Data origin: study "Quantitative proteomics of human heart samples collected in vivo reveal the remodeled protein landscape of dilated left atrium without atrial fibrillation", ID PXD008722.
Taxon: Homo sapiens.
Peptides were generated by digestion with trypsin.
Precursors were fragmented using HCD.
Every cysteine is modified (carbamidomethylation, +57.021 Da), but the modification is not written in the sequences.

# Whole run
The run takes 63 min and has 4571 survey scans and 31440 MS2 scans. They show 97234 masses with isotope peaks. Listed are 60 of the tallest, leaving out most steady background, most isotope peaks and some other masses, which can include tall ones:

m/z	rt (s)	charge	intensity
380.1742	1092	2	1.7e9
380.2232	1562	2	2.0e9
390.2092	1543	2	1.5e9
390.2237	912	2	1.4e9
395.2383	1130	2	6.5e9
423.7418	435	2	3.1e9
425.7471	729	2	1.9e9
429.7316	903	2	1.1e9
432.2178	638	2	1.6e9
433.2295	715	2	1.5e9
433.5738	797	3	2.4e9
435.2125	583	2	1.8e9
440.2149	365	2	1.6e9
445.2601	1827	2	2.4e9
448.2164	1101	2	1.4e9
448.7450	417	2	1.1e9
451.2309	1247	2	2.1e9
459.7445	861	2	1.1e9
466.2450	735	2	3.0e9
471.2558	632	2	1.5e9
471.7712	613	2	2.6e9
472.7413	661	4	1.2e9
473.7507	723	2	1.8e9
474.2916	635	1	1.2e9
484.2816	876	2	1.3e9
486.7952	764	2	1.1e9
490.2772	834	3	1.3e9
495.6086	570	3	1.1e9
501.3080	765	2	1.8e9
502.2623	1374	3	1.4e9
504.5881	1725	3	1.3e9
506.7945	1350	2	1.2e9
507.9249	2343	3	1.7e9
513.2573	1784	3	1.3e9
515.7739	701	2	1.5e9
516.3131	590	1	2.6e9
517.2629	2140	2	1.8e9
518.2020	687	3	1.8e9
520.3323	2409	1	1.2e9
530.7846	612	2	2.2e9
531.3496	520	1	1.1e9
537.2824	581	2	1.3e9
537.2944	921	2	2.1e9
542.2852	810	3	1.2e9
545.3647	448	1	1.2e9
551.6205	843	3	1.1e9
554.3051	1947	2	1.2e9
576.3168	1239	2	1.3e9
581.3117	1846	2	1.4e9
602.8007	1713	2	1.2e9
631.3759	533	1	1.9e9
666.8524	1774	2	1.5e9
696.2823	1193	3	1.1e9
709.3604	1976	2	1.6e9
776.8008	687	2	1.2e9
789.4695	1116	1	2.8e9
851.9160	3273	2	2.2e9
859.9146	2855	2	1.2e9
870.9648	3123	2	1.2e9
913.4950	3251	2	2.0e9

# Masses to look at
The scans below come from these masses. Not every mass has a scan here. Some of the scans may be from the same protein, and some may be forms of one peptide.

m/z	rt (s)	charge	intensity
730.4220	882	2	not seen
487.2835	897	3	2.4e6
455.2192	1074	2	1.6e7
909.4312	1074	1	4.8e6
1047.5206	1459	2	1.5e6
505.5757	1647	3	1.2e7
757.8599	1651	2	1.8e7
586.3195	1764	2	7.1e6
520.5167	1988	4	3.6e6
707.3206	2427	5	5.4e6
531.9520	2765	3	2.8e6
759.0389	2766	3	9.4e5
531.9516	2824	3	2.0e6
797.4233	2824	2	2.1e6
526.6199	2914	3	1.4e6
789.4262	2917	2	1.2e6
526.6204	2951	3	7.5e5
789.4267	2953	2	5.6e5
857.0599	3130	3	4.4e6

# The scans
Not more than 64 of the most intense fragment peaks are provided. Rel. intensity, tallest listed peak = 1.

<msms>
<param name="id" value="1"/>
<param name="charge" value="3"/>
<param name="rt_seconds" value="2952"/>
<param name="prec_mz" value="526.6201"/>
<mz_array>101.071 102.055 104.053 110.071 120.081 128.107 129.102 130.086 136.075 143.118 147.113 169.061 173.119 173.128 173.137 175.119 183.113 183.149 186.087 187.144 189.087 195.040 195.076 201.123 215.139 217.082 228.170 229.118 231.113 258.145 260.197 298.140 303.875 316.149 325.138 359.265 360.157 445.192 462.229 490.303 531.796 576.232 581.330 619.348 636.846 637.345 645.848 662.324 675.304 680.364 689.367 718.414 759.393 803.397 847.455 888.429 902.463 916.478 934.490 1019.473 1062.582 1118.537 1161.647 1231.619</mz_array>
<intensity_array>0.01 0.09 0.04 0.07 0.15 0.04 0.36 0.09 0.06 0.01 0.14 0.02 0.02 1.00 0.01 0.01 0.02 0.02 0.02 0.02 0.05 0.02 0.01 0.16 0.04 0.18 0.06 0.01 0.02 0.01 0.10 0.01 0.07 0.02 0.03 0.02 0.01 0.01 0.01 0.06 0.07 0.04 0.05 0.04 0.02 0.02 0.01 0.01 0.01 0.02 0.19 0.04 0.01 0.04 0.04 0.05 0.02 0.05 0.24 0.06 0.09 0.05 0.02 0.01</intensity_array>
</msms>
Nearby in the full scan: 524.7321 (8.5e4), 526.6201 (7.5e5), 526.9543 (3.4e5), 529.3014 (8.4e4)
Marked peaks:
102.055,imm. E
104.053,imm. M
129.102,y1-H2O
130.086,y1-NH3
147.113,y1
173.128,a2
183.113,b2-H2O
189.087,SE-CO internal
201.123,b2
217.082,SE internal
228.170,VK internal
229.118,EV internal
260.197,y2
298.140,SEV-H2O internal
316.149,SEV internal
359.265,y3
360.157,VEM internal
445.192,SEVE internal
490.303,y4
531.796,y9(2+)
581.330,y10(2+)
619.348,y5
636.846,y11-H2O(2+)
637.345,y11-H2O(2+) iso1
645.848,y11(2+)
680.364,y12-H2O(2+)
689.367,y12(2+)
718.414,y6
847.455,y7
916.478,y8-H2O
934.490,y8
1062.582,y9
1161.647,y10
Proposed peptides: {"SLSEVKSEVEMVIK": "very strong"}

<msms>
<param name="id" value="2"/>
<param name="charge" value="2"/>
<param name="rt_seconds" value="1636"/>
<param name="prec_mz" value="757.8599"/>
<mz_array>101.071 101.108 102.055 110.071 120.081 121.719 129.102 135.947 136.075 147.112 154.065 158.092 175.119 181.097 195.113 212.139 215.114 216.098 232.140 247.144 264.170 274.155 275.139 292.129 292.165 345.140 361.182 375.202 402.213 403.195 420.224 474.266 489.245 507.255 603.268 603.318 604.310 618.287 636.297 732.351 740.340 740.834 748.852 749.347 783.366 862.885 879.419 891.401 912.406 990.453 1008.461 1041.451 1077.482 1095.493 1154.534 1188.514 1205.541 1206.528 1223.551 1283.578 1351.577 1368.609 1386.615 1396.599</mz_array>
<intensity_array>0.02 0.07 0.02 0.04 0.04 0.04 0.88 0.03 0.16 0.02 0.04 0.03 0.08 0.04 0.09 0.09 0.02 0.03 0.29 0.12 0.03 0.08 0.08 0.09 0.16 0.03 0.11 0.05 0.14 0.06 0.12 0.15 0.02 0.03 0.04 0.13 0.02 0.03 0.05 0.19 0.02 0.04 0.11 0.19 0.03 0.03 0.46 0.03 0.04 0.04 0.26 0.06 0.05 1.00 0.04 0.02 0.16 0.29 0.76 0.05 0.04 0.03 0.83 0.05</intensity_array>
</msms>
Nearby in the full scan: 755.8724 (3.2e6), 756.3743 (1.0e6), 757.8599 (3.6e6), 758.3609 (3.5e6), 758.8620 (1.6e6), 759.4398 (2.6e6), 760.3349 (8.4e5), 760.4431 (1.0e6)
Marked peaks:
101.071,imm. Q
101.108,a1
102.055,imm. E
120.081,imm. F
136.075,imm. Y
158.092,y1-NH3
175.119,y1
215.114,y2-NH3
216.098,QS internal
232.140,y2
264.170,a2
274.155,b2-H2O
275.139,b2-NH3
292.129,YQ internal
292.165,b2
345.140,QSE internal
361.182,y3
402.213,b3-H2O
403.195,b3-NH3
420.224,b3
474.266,y4
489.245,b4-H2O
507.255,b4
618.287,b5-H2O
636.297,b5
732.351,y6
748.852,precursor-H2O(2+)
749.347,precursor-NH3(2+)
783.366,b6
879.419,y7
912.406,b7
990.453,y8-H2O
1008.461,y8
1041.451,b8
1077.482,y9-H2O
1095.493,y9
1154.534,b9
1205.541,y10-H2O
1206.528,y10-NH3
1223.551,y10
1283.578,b10
1368.609,y11-H2O
1386.615,y11
Proposed peptides: {"KYQSEFEEIEGR": "very strong"}

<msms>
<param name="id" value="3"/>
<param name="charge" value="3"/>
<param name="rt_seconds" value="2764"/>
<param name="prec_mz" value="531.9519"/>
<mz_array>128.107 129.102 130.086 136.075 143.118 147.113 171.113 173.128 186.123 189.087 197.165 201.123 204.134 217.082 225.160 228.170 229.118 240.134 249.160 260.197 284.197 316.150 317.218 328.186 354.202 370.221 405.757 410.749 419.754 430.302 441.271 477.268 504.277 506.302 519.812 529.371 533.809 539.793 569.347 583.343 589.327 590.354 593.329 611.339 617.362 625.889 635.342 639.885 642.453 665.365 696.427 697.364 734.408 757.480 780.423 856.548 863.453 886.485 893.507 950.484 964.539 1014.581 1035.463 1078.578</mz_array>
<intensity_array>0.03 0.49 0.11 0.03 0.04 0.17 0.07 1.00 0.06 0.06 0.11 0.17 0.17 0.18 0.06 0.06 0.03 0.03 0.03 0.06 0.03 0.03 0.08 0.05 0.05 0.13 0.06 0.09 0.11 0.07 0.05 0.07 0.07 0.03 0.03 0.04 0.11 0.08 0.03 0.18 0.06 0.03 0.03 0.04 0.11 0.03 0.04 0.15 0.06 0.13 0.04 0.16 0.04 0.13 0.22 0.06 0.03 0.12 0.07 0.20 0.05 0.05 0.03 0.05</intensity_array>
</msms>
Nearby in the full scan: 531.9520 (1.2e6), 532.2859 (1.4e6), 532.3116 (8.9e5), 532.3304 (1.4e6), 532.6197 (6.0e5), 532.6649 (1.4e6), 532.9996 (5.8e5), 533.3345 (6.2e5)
Relative to scan 1, the neutral mass is about 16.00 Da heavier. Shared peaks include scan 1's b2, y1 and y2. Moved by the same mass: scan 1's y4 to 506.302, y5 to 635.342, y6 to 734.408, y7 to 863.453, y8 to 950.484.
Marked peaks:
129.102,y1-H2O
130.086,y1-NH3
147.113,y1
173.128,a2
201.123,b2
260.197,y2
316.150,SEV internal
506.302,y4
539.793,y9(2+)
589.327,y10(2+)
635.342,y5
665.365,y12-CH4SO(2+)
697.364,y12(2+)
734.408,y6
863.453,y7
886.485,y8-CH4SO
950.484,y8
1014.581,y9-CH4SO
1078.578,y9
Proposed peptides: {"SLSEVKSEVEM(ox)VIK": "very strong"}
Probably co-isolated: VAIYLSERL, 2+, precursor 532.31. Ions: b2 171.113, b3 284.197, y4 504.277, y5 617.362, y6 780.423, y7 893.507, y8 964.539

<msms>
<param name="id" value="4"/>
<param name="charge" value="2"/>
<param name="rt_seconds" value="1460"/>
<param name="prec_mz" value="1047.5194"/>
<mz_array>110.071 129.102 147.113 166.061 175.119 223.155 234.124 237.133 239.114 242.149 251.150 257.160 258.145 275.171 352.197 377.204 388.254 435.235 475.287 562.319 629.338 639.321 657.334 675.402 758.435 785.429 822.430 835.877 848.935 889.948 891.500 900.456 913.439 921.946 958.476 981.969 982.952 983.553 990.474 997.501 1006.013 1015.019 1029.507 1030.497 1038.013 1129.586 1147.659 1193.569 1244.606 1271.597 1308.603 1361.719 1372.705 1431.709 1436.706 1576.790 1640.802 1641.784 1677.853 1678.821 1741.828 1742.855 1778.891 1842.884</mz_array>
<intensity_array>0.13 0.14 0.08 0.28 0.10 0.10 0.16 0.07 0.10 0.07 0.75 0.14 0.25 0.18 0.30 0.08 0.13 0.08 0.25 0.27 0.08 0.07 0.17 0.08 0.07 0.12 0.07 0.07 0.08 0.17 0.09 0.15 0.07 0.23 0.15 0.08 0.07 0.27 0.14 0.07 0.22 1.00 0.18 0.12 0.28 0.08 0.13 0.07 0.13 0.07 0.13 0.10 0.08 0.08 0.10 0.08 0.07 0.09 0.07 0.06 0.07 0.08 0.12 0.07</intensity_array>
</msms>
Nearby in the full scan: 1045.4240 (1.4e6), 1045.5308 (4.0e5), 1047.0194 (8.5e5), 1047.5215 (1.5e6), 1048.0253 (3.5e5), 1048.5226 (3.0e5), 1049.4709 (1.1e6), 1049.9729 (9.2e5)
Marked peaks:
110.071,imm. H
129.102,y1-H2O
147.113,y1
223.155,a2
239.114,HT internal
242.149,LQ internal
251.150,b2
257.160,y2-H2O
258.145,y2-NH3
275.171,y2
352.197,b3
388.254,y3
435.235,b4-H2O
475.287,y4
562.319,y5
629.338,a6
639.321,b6-H2O
657.334,b6
675.402,y6
758.435,y7-CH4SO
785.429,b7
822.430,y7
889.948,y16-CH4SO(2+)
900.456,b8
913.439,y16-NH3(2+)
921.946,y16(2+)
958.476,y17-CH4SO(2+)
981.969,y17-NH3(2+)
990.474,y17(2+)
1015.019,precursor-CH4SO(2+)
1038.013,precursor-H2O(2+)
1129.586,y10-CH4SO
1244.606,y11-CH4SO
1271.597,b11
1308.603,y11
1372.705,y12-CH4SO
1436.706,y12
1576.790,y14-CH4SO
1640.802,y14
1641.784,b15-CH4SO
1741.828,y15
1778.891,y16-CH4SO
1842.884,y16
Proposed peptides: {"IHTTGFKDQNEM(ox)LSSLQK at M+1": "very strong"}

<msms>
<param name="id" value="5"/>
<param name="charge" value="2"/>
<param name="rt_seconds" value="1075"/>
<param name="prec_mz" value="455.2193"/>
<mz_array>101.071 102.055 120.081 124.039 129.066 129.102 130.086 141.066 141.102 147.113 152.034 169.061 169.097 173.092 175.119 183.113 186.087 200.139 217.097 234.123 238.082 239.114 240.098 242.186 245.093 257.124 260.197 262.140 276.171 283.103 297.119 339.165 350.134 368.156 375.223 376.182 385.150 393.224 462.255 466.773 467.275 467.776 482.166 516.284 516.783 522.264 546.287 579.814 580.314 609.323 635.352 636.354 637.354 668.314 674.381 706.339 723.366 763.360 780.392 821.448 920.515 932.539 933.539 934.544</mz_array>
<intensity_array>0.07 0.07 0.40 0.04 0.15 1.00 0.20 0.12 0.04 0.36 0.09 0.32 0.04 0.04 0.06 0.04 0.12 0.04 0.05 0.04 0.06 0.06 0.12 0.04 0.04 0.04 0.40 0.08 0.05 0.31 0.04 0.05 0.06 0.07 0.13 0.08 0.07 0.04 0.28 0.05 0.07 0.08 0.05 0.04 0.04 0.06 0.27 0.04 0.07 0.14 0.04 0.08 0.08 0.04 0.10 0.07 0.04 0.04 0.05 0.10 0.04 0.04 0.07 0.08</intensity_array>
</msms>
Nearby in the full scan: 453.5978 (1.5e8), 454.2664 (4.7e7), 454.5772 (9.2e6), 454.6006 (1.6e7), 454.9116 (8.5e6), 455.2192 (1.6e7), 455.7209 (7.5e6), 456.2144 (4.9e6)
Marked peaks:
102.055,a1
120.081,imm. F
129.102,y1-H2O
130.086,y1-NH3
147.113,y1
169.061,b2-H2O
242.186,y2-H2O
260.197,y2
283.103,b3-H2O
350.134,FSD internal
375.223,y3
462.255,y4
609.323,y5
706.339,y6-NH3
723.366,y6
763.360,y7-NH3
780.392,y7
Proposed peptides: {"EGNFSDLK": "very strong"}

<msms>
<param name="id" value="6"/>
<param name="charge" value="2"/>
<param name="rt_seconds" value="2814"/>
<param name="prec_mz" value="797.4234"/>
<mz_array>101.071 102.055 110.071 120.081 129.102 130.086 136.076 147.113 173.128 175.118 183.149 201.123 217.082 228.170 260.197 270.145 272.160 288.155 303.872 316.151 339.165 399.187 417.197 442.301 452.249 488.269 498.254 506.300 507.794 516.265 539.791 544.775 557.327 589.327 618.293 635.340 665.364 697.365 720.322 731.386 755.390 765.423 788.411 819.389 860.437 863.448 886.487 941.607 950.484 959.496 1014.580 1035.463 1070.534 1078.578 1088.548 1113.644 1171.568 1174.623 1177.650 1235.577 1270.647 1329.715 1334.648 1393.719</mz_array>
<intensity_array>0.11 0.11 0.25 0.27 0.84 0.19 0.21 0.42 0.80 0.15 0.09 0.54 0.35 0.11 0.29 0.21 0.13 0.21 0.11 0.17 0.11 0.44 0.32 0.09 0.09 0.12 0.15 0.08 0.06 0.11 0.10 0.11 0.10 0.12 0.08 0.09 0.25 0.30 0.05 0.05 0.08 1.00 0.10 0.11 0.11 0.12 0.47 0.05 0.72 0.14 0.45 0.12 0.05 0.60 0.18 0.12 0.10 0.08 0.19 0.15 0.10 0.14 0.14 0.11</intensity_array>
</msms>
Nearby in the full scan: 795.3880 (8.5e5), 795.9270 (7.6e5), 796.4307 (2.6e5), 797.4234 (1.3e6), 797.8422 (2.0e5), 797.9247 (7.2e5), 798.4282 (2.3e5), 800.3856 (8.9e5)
The same neutral mass as scan 3, in a different charge state. Recurring here: that scan's y4, y5, y7, y8, y9, y9(2+), y10(2+) and y12(2+).
Marked peaks:
102.055,imm. E
129.102,y1-H2O
130.086,y1-NH3
147.113,y1
173.128,a2
201.123,b2
217.082,SE internal
228.170,VK internal
260.197,y2
270.145,b3-H2O
288.155,b3
316.151,SEV internal
399.187,b4-H2O
417.197,b4
442.301,y4-CH4SO
488.269,a5
498.254,b5-H2O
506.300,y4
507.794,y9-CH4SO(2+)
516.265,b5
539.791,y9(2+)
544.775,b10(2+)
557.327,y10-CH4SO(2+)
589.327,y10(2+)
618.293,b11(2+)
635.340,y5
665.364,y12-CH4SO(2+)
697.365,y12(2+)
731.386,b7
765.423,precursor-CH4SO(2+)
788.411,precursor-H2O(2+)
860.437,b8
863.448,y7
886.487,y8-CH4SO
950.484,y8
959.496,b9
1014.580,y9-CH4SO
1070.534,b10-H2O
1078.578,y9
1088.548,b10
1113.644,y10-CH4SO
1177.650,y10
1235.577,b11
1270.647,b12-CH4SO
1329.715,y12-CH4SO
1334.648,b12
1393.719,y12
Proposed peptides: {"SLSEVKSEVEM(ox)VIK": "very strong"}

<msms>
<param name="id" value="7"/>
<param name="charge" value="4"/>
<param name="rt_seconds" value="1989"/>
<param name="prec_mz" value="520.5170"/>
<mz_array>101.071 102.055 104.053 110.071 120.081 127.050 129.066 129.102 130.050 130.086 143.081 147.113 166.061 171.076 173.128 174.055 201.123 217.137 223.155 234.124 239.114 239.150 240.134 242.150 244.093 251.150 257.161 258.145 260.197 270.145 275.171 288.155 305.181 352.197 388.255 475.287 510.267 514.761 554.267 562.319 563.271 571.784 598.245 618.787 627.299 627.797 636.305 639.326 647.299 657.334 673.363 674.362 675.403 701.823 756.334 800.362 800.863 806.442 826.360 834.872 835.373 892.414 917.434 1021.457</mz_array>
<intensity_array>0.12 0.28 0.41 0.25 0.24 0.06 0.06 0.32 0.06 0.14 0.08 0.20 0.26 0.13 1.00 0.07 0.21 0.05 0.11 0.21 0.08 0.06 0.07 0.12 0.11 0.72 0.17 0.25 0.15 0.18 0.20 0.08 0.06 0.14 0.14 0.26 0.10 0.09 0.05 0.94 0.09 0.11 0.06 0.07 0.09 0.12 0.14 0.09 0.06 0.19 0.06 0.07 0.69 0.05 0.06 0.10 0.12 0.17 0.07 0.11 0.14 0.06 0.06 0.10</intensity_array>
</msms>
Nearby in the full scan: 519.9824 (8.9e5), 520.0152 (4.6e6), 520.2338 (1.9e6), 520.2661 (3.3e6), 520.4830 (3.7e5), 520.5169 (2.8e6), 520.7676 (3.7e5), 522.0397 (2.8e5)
Marked peaks:
101.071,imm. Q
102.055,imm. E
104.053,imm. M
110.071,imm. H
120.081,imm. F
129.102,y1-H2O
130.086,y1-NH3
147.113,y1
173.128,LS-CO internal
201.123,LS internal
223.155,a2
239.114,HT internal
242.150,LQ internal
244.093,DQ internal
251.150,b2
257.161,y2-H2O
258.145,y2-NH3
270.145,LSS-H2O internal
275.171,y2
288.155,LSS internal
352.197,b3
388.255,y3
475.287,y4
510.267,b5
514.761,b9(2+)
562.319,y5
563.271,b10-NH3(2+)
571.784,b10(2+)
627.299,b11-H2O(2+)
627.797,b11-H2O(2+) iso1
636.305,b11(2+)
639.326,b6-H2O
657.334,b6
675.403,y6
701.823,b12(2+)
806.442,y7
Proposed peptides: {"IHTTGFKDQNEMLSSLQK at M+2": "very strong"}

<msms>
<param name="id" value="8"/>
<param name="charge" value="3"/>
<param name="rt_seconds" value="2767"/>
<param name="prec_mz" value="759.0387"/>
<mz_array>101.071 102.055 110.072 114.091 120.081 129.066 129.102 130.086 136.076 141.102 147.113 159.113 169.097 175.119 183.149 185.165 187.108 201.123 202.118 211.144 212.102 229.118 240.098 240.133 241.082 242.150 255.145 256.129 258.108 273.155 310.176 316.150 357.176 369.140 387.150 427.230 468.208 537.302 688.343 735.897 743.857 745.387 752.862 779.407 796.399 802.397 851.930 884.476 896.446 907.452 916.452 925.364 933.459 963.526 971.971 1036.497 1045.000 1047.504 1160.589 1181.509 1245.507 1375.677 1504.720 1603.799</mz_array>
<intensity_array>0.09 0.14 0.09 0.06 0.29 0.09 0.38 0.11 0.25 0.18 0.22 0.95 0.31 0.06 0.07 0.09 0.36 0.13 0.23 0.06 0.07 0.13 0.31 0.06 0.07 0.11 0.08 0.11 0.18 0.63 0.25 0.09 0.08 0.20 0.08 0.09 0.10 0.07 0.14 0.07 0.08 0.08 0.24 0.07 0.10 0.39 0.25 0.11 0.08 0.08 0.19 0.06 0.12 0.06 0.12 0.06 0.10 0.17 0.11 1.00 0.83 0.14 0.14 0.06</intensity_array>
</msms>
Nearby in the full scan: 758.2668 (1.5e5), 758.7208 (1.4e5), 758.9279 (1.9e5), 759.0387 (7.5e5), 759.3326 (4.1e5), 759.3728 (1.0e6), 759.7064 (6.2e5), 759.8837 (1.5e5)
Marked peaks:
101.071,imm. Q
102.055,imm. E
110.072,imm. H
129.102,y1-H2O
130.086,y1-NH3
136.076,imm. Y
147.113,y1
159.113,a2
169.097,b2-H2O
187.108,b2
201.123,VE-CO internal
229.118,VE internal
240.098,EQ-H2O internal
242.150,QL internal
258.108,EQ internal
310.176,y2
316.150,b3
357.176,VEQ internal
369.140,EQE-H2O internal
387.150,EQE internal
537.302,y4
688.343,y11(2+)
743.857,y12-H2O(2+)
752.862,y12(2+)
796.399,y6
802.397,y13(2+)
851.930,y14(2+)
907.452,y15-H2O(2+)
916.452,y15(2+)
933.459,y7
971.971,y16-NH3(2+)
1036.497,y17-NH3(2+)
1045.000,y17(2+)
1047.504,y8
1160.589,y9
1375.677,y11
1504.720,y12
1603.799,y13
Proposed peptides: {"SVEQEVVQ(deam)SQLNHCVNLYK": "very strong"}

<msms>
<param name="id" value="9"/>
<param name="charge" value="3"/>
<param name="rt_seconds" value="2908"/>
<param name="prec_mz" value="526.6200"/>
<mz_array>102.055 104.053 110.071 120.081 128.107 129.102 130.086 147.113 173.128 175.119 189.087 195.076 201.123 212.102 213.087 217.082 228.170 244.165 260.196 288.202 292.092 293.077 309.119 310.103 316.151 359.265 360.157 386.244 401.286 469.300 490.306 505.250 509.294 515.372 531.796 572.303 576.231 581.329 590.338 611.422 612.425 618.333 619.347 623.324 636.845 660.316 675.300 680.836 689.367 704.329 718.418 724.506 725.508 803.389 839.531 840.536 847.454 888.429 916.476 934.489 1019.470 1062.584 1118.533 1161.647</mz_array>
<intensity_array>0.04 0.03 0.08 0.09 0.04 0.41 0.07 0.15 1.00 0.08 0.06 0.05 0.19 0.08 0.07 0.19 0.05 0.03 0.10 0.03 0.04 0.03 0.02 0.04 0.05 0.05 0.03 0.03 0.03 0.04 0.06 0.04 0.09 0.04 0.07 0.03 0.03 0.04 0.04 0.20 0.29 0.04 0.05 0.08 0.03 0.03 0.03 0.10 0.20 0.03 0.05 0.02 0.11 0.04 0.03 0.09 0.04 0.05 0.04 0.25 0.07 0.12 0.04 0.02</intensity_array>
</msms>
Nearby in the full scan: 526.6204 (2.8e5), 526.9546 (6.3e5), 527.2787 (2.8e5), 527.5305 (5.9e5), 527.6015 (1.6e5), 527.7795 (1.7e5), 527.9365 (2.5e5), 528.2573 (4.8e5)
The same precursor as scan 1. Recurring here: that scan's y6, y7, y8, y9, y9(2+), y10, y10(2+) and y12(2+).
Marked peaks:
102.055,imm. E
104.053,imm. M
129.102,y1-H2O
130.086,y1-NH3
147.113,y1
173.128,a2
189.087,SE-CO internal
201.123,b2
217.082,SE internal
228.170,VK internal
260.196,y2
316.151,SEV internal
359.265,y3
360.157,VEM internal
490.306,y4
531.796,y9(2+)
581.329,y10(2+)
619.347,y5
636.845,y11-H2O(2+)
689.367,y12(2+)
718.418,y6
847.454,y7
916.476,y8-H2O
934.489,y8
1062.584,y9
1161.647,y10
Proposed peptides: {"SLSEVKSEVEMVIK": "very strong"}

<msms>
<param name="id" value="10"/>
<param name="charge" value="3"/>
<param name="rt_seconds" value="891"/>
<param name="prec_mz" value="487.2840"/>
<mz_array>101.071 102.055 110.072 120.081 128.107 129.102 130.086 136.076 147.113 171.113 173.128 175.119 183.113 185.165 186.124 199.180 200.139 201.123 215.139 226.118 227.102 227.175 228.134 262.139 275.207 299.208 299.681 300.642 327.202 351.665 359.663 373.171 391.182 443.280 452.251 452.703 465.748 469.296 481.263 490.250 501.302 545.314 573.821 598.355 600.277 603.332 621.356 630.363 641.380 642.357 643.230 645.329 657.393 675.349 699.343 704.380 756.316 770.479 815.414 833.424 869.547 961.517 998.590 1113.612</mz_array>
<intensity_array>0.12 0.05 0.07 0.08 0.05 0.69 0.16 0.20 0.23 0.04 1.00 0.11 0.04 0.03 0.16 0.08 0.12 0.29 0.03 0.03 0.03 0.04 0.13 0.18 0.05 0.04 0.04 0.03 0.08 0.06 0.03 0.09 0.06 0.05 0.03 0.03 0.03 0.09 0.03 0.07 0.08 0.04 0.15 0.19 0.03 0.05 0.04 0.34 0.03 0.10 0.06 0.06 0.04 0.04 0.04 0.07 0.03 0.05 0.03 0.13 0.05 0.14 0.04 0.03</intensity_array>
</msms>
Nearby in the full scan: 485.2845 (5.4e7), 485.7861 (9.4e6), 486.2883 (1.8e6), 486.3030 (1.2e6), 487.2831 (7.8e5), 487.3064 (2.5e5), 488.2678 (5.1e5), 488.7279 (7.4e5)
Marked peaks:
102.055,imm. E
129.102,y1-H2O
130.086,y1-NH3
147.113,y1
171.113,LG internal
173.128,a2
183.113,b2-H2O
186.124,GK internal
201.123,b2
215.139,TL internal
262.139,y2
299.208,LGK internal
373.171,y3-H2O
391.182,y3
481.263,y8(2+)
490.250,y4
545.314,y9(2+)
573.821,y10(2+)
603.332,y5
621.356,y11-H2O(2+)
630.363,y11(2+)
704.380,y6
815.414,y7-H2O
833.424,y7
961.517,y8
Proposed peptides: {"TVLGKKETLVEDK": "very strong"}

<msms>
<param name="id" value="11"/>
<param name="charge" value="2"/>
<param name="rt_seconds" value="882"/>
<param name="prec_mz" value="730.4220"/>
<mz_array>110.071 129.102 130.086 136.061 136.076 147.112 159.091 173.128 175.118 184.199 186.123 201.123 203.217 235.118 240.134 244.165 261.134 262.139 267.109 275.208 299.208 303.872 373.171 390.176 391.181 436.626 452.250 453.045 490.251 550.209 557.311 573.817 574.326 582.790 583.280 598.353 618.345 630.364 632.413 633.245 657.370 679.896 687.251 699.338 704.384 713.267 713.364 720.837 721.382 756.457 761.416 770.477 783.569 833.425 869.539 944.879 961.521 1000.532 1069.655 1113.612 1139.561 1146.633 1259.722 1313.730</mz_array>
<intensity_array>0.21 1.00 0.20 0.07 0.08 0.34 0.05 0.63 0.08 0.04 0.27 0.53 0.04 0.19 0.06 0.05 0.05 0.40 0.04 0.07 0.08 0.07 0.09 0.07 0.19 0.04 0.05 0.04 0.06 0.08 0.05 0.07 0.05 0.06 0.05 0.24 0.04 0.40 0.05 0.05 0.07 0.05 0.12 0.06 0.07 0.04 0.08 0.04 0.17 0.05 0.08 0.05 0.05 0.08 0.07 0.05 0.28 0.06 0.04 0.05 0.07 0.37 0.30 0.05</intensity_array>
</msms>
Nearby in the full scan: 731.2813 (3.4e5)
The same neutral mass as scan 10, in a different charge state and at about the same time. Recurring here: scan 10's y2, y3, y4, y6, y7, y8, y10(2+) and y11(2+).
Marked peaks:
129.102,y1-H2O
130.086,y1-NH3
147.112,y1
173.128,a2
186.123,GK internal
201.123,b2
262.139,y2
299.208,LGK internal
373.171,y3-H2O
391.181,y3
490.251,y4
573.817,y10(2+)
630.364,y11(2+)
657.370,b12(2+)
679.896,y12(2+)
704.384,y6
756.457,b7
833.425,y7
961.521,y8
1069.655,b10
1146.633,y10
1259.722,y11
1313.730,b12
Proposed peptides: {"TVLGKKETLVEDK": "very strong"}

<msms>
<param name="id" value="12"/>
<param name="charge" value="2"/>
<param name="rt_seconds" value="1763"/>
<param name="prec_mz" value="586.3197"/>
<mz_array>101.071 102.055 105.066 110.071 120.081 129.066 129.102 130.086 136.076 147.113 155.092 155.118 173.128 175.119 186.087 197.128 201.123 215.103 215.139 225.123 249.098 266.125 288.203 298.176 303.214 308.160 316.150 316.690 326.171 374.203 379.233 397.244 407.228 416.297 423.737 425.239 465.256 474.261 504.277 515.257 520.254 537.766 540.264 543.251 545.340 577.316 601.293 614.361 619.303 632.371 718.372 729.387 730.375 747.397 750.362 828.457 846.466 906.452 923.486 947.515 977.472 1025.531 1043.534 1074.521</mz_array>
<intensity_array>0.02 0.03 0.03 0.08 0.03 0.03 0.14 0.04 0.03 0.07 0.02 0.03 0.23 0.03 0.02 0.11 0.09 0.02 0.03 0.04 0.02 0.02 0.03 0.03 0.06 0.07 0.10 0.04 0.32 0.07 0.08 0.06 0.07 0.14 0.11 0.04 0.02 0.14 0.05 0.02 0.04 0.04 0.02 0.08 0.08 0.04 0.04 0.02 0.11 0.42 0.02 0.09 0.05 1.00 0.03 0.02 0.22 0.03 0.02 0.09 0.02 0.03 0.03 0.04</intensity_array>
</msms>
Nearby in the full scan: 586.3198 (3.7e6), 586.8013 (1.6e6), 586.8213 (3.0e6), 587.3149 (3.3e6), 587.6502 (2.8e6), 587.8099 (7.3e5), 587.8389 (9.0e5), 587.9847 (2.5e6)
Marked peaks:
101.071,imm. Q
102.055,imm. E
129.102,y1-H2O
130.086,y1-NH3
147.113,y1
173.128,TV-CO internal
197.128,a2
201.123,TV internal
215.103,VD internal
215.139,IT internal
225.123,b2
298.176,a3
303.214,y2
308.160,b3-H2O
316.150,TVD internal
316.690,y5(2+)
326.171,b3
374.203,y6(2+)
397.244,a4
407.228,b4-H2O
416.297,y3
423.737,y7(2+)
425.239,b4
465.256,y8-H2O(2+)
474.261,y8(2+)
540.264,b5
545.340,y4
577.316,precursor-H2O(2+)
614.361,y5-H2O
632.371,y5
729.387,y6-H2O
730.375,y6-NH3
747.397,y6
828.457,y7-H2O
846.466,y7
947.515,y8
1025.531,b9
Proposed peptides: {"(pyro)-QITVDSEIRK": "very strong"}

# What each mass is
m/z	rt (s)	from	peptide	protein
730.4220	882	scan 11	TVLGKKETLVEDK	DMD
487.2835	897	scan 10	TVLGKKETLVEDK	DMD
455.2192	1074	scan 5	EGNFSDLK	DMD
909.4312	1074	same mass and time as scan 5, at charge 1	EGNFSDLK	DMD
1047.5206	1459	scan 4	IHTTGFKDQNEM(ox)LSSLQK at M+1	DMD
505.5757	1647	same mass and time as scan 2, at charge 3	KYQSEFEEIEGR	DMD
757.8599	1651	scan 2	KYQSEFEEIEGR	DMD
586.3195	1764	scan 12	(pyro)-QITVDSEIRK	DMD
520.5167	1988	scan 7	IHTTGFKDQNEMLSSLQK at M+2	DMD
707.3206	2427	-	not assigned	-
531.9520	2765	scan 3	SLSEVKSEVEM(ox)VIK	DMD
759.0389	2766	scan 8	SVEQEVVQ(deam)SQLNHCVNLYK	DMD
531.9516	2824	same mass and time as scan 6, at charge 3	SLSEVKSEVEM(ox)VIK	DMD
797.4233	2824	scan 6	SLSEVKSEVEM(ox)VIK	DMD
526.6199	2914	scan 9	SLSEVKSEVEMVIK	DMD
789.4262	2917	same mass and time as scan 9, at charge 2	SLSEVKSEVEMVIK	DMD
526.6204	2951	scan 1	SLSEVKSEVEMVIK	DMD
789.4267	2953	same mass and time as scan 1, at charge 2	SLSEVKSEVEMVIK	DMD
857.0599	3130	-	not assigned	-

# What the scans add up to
- Scans 1, 2, 3, 4, 5, 6, 7, 8, 9, 10, 11 and 12: 7 peptides of Dystrophin (DMD, P11532). These scans cover residues 585-602, 713-722, 753-760, 1017-1028, 1492-1524 and 1640-1652 of its 3685 residues.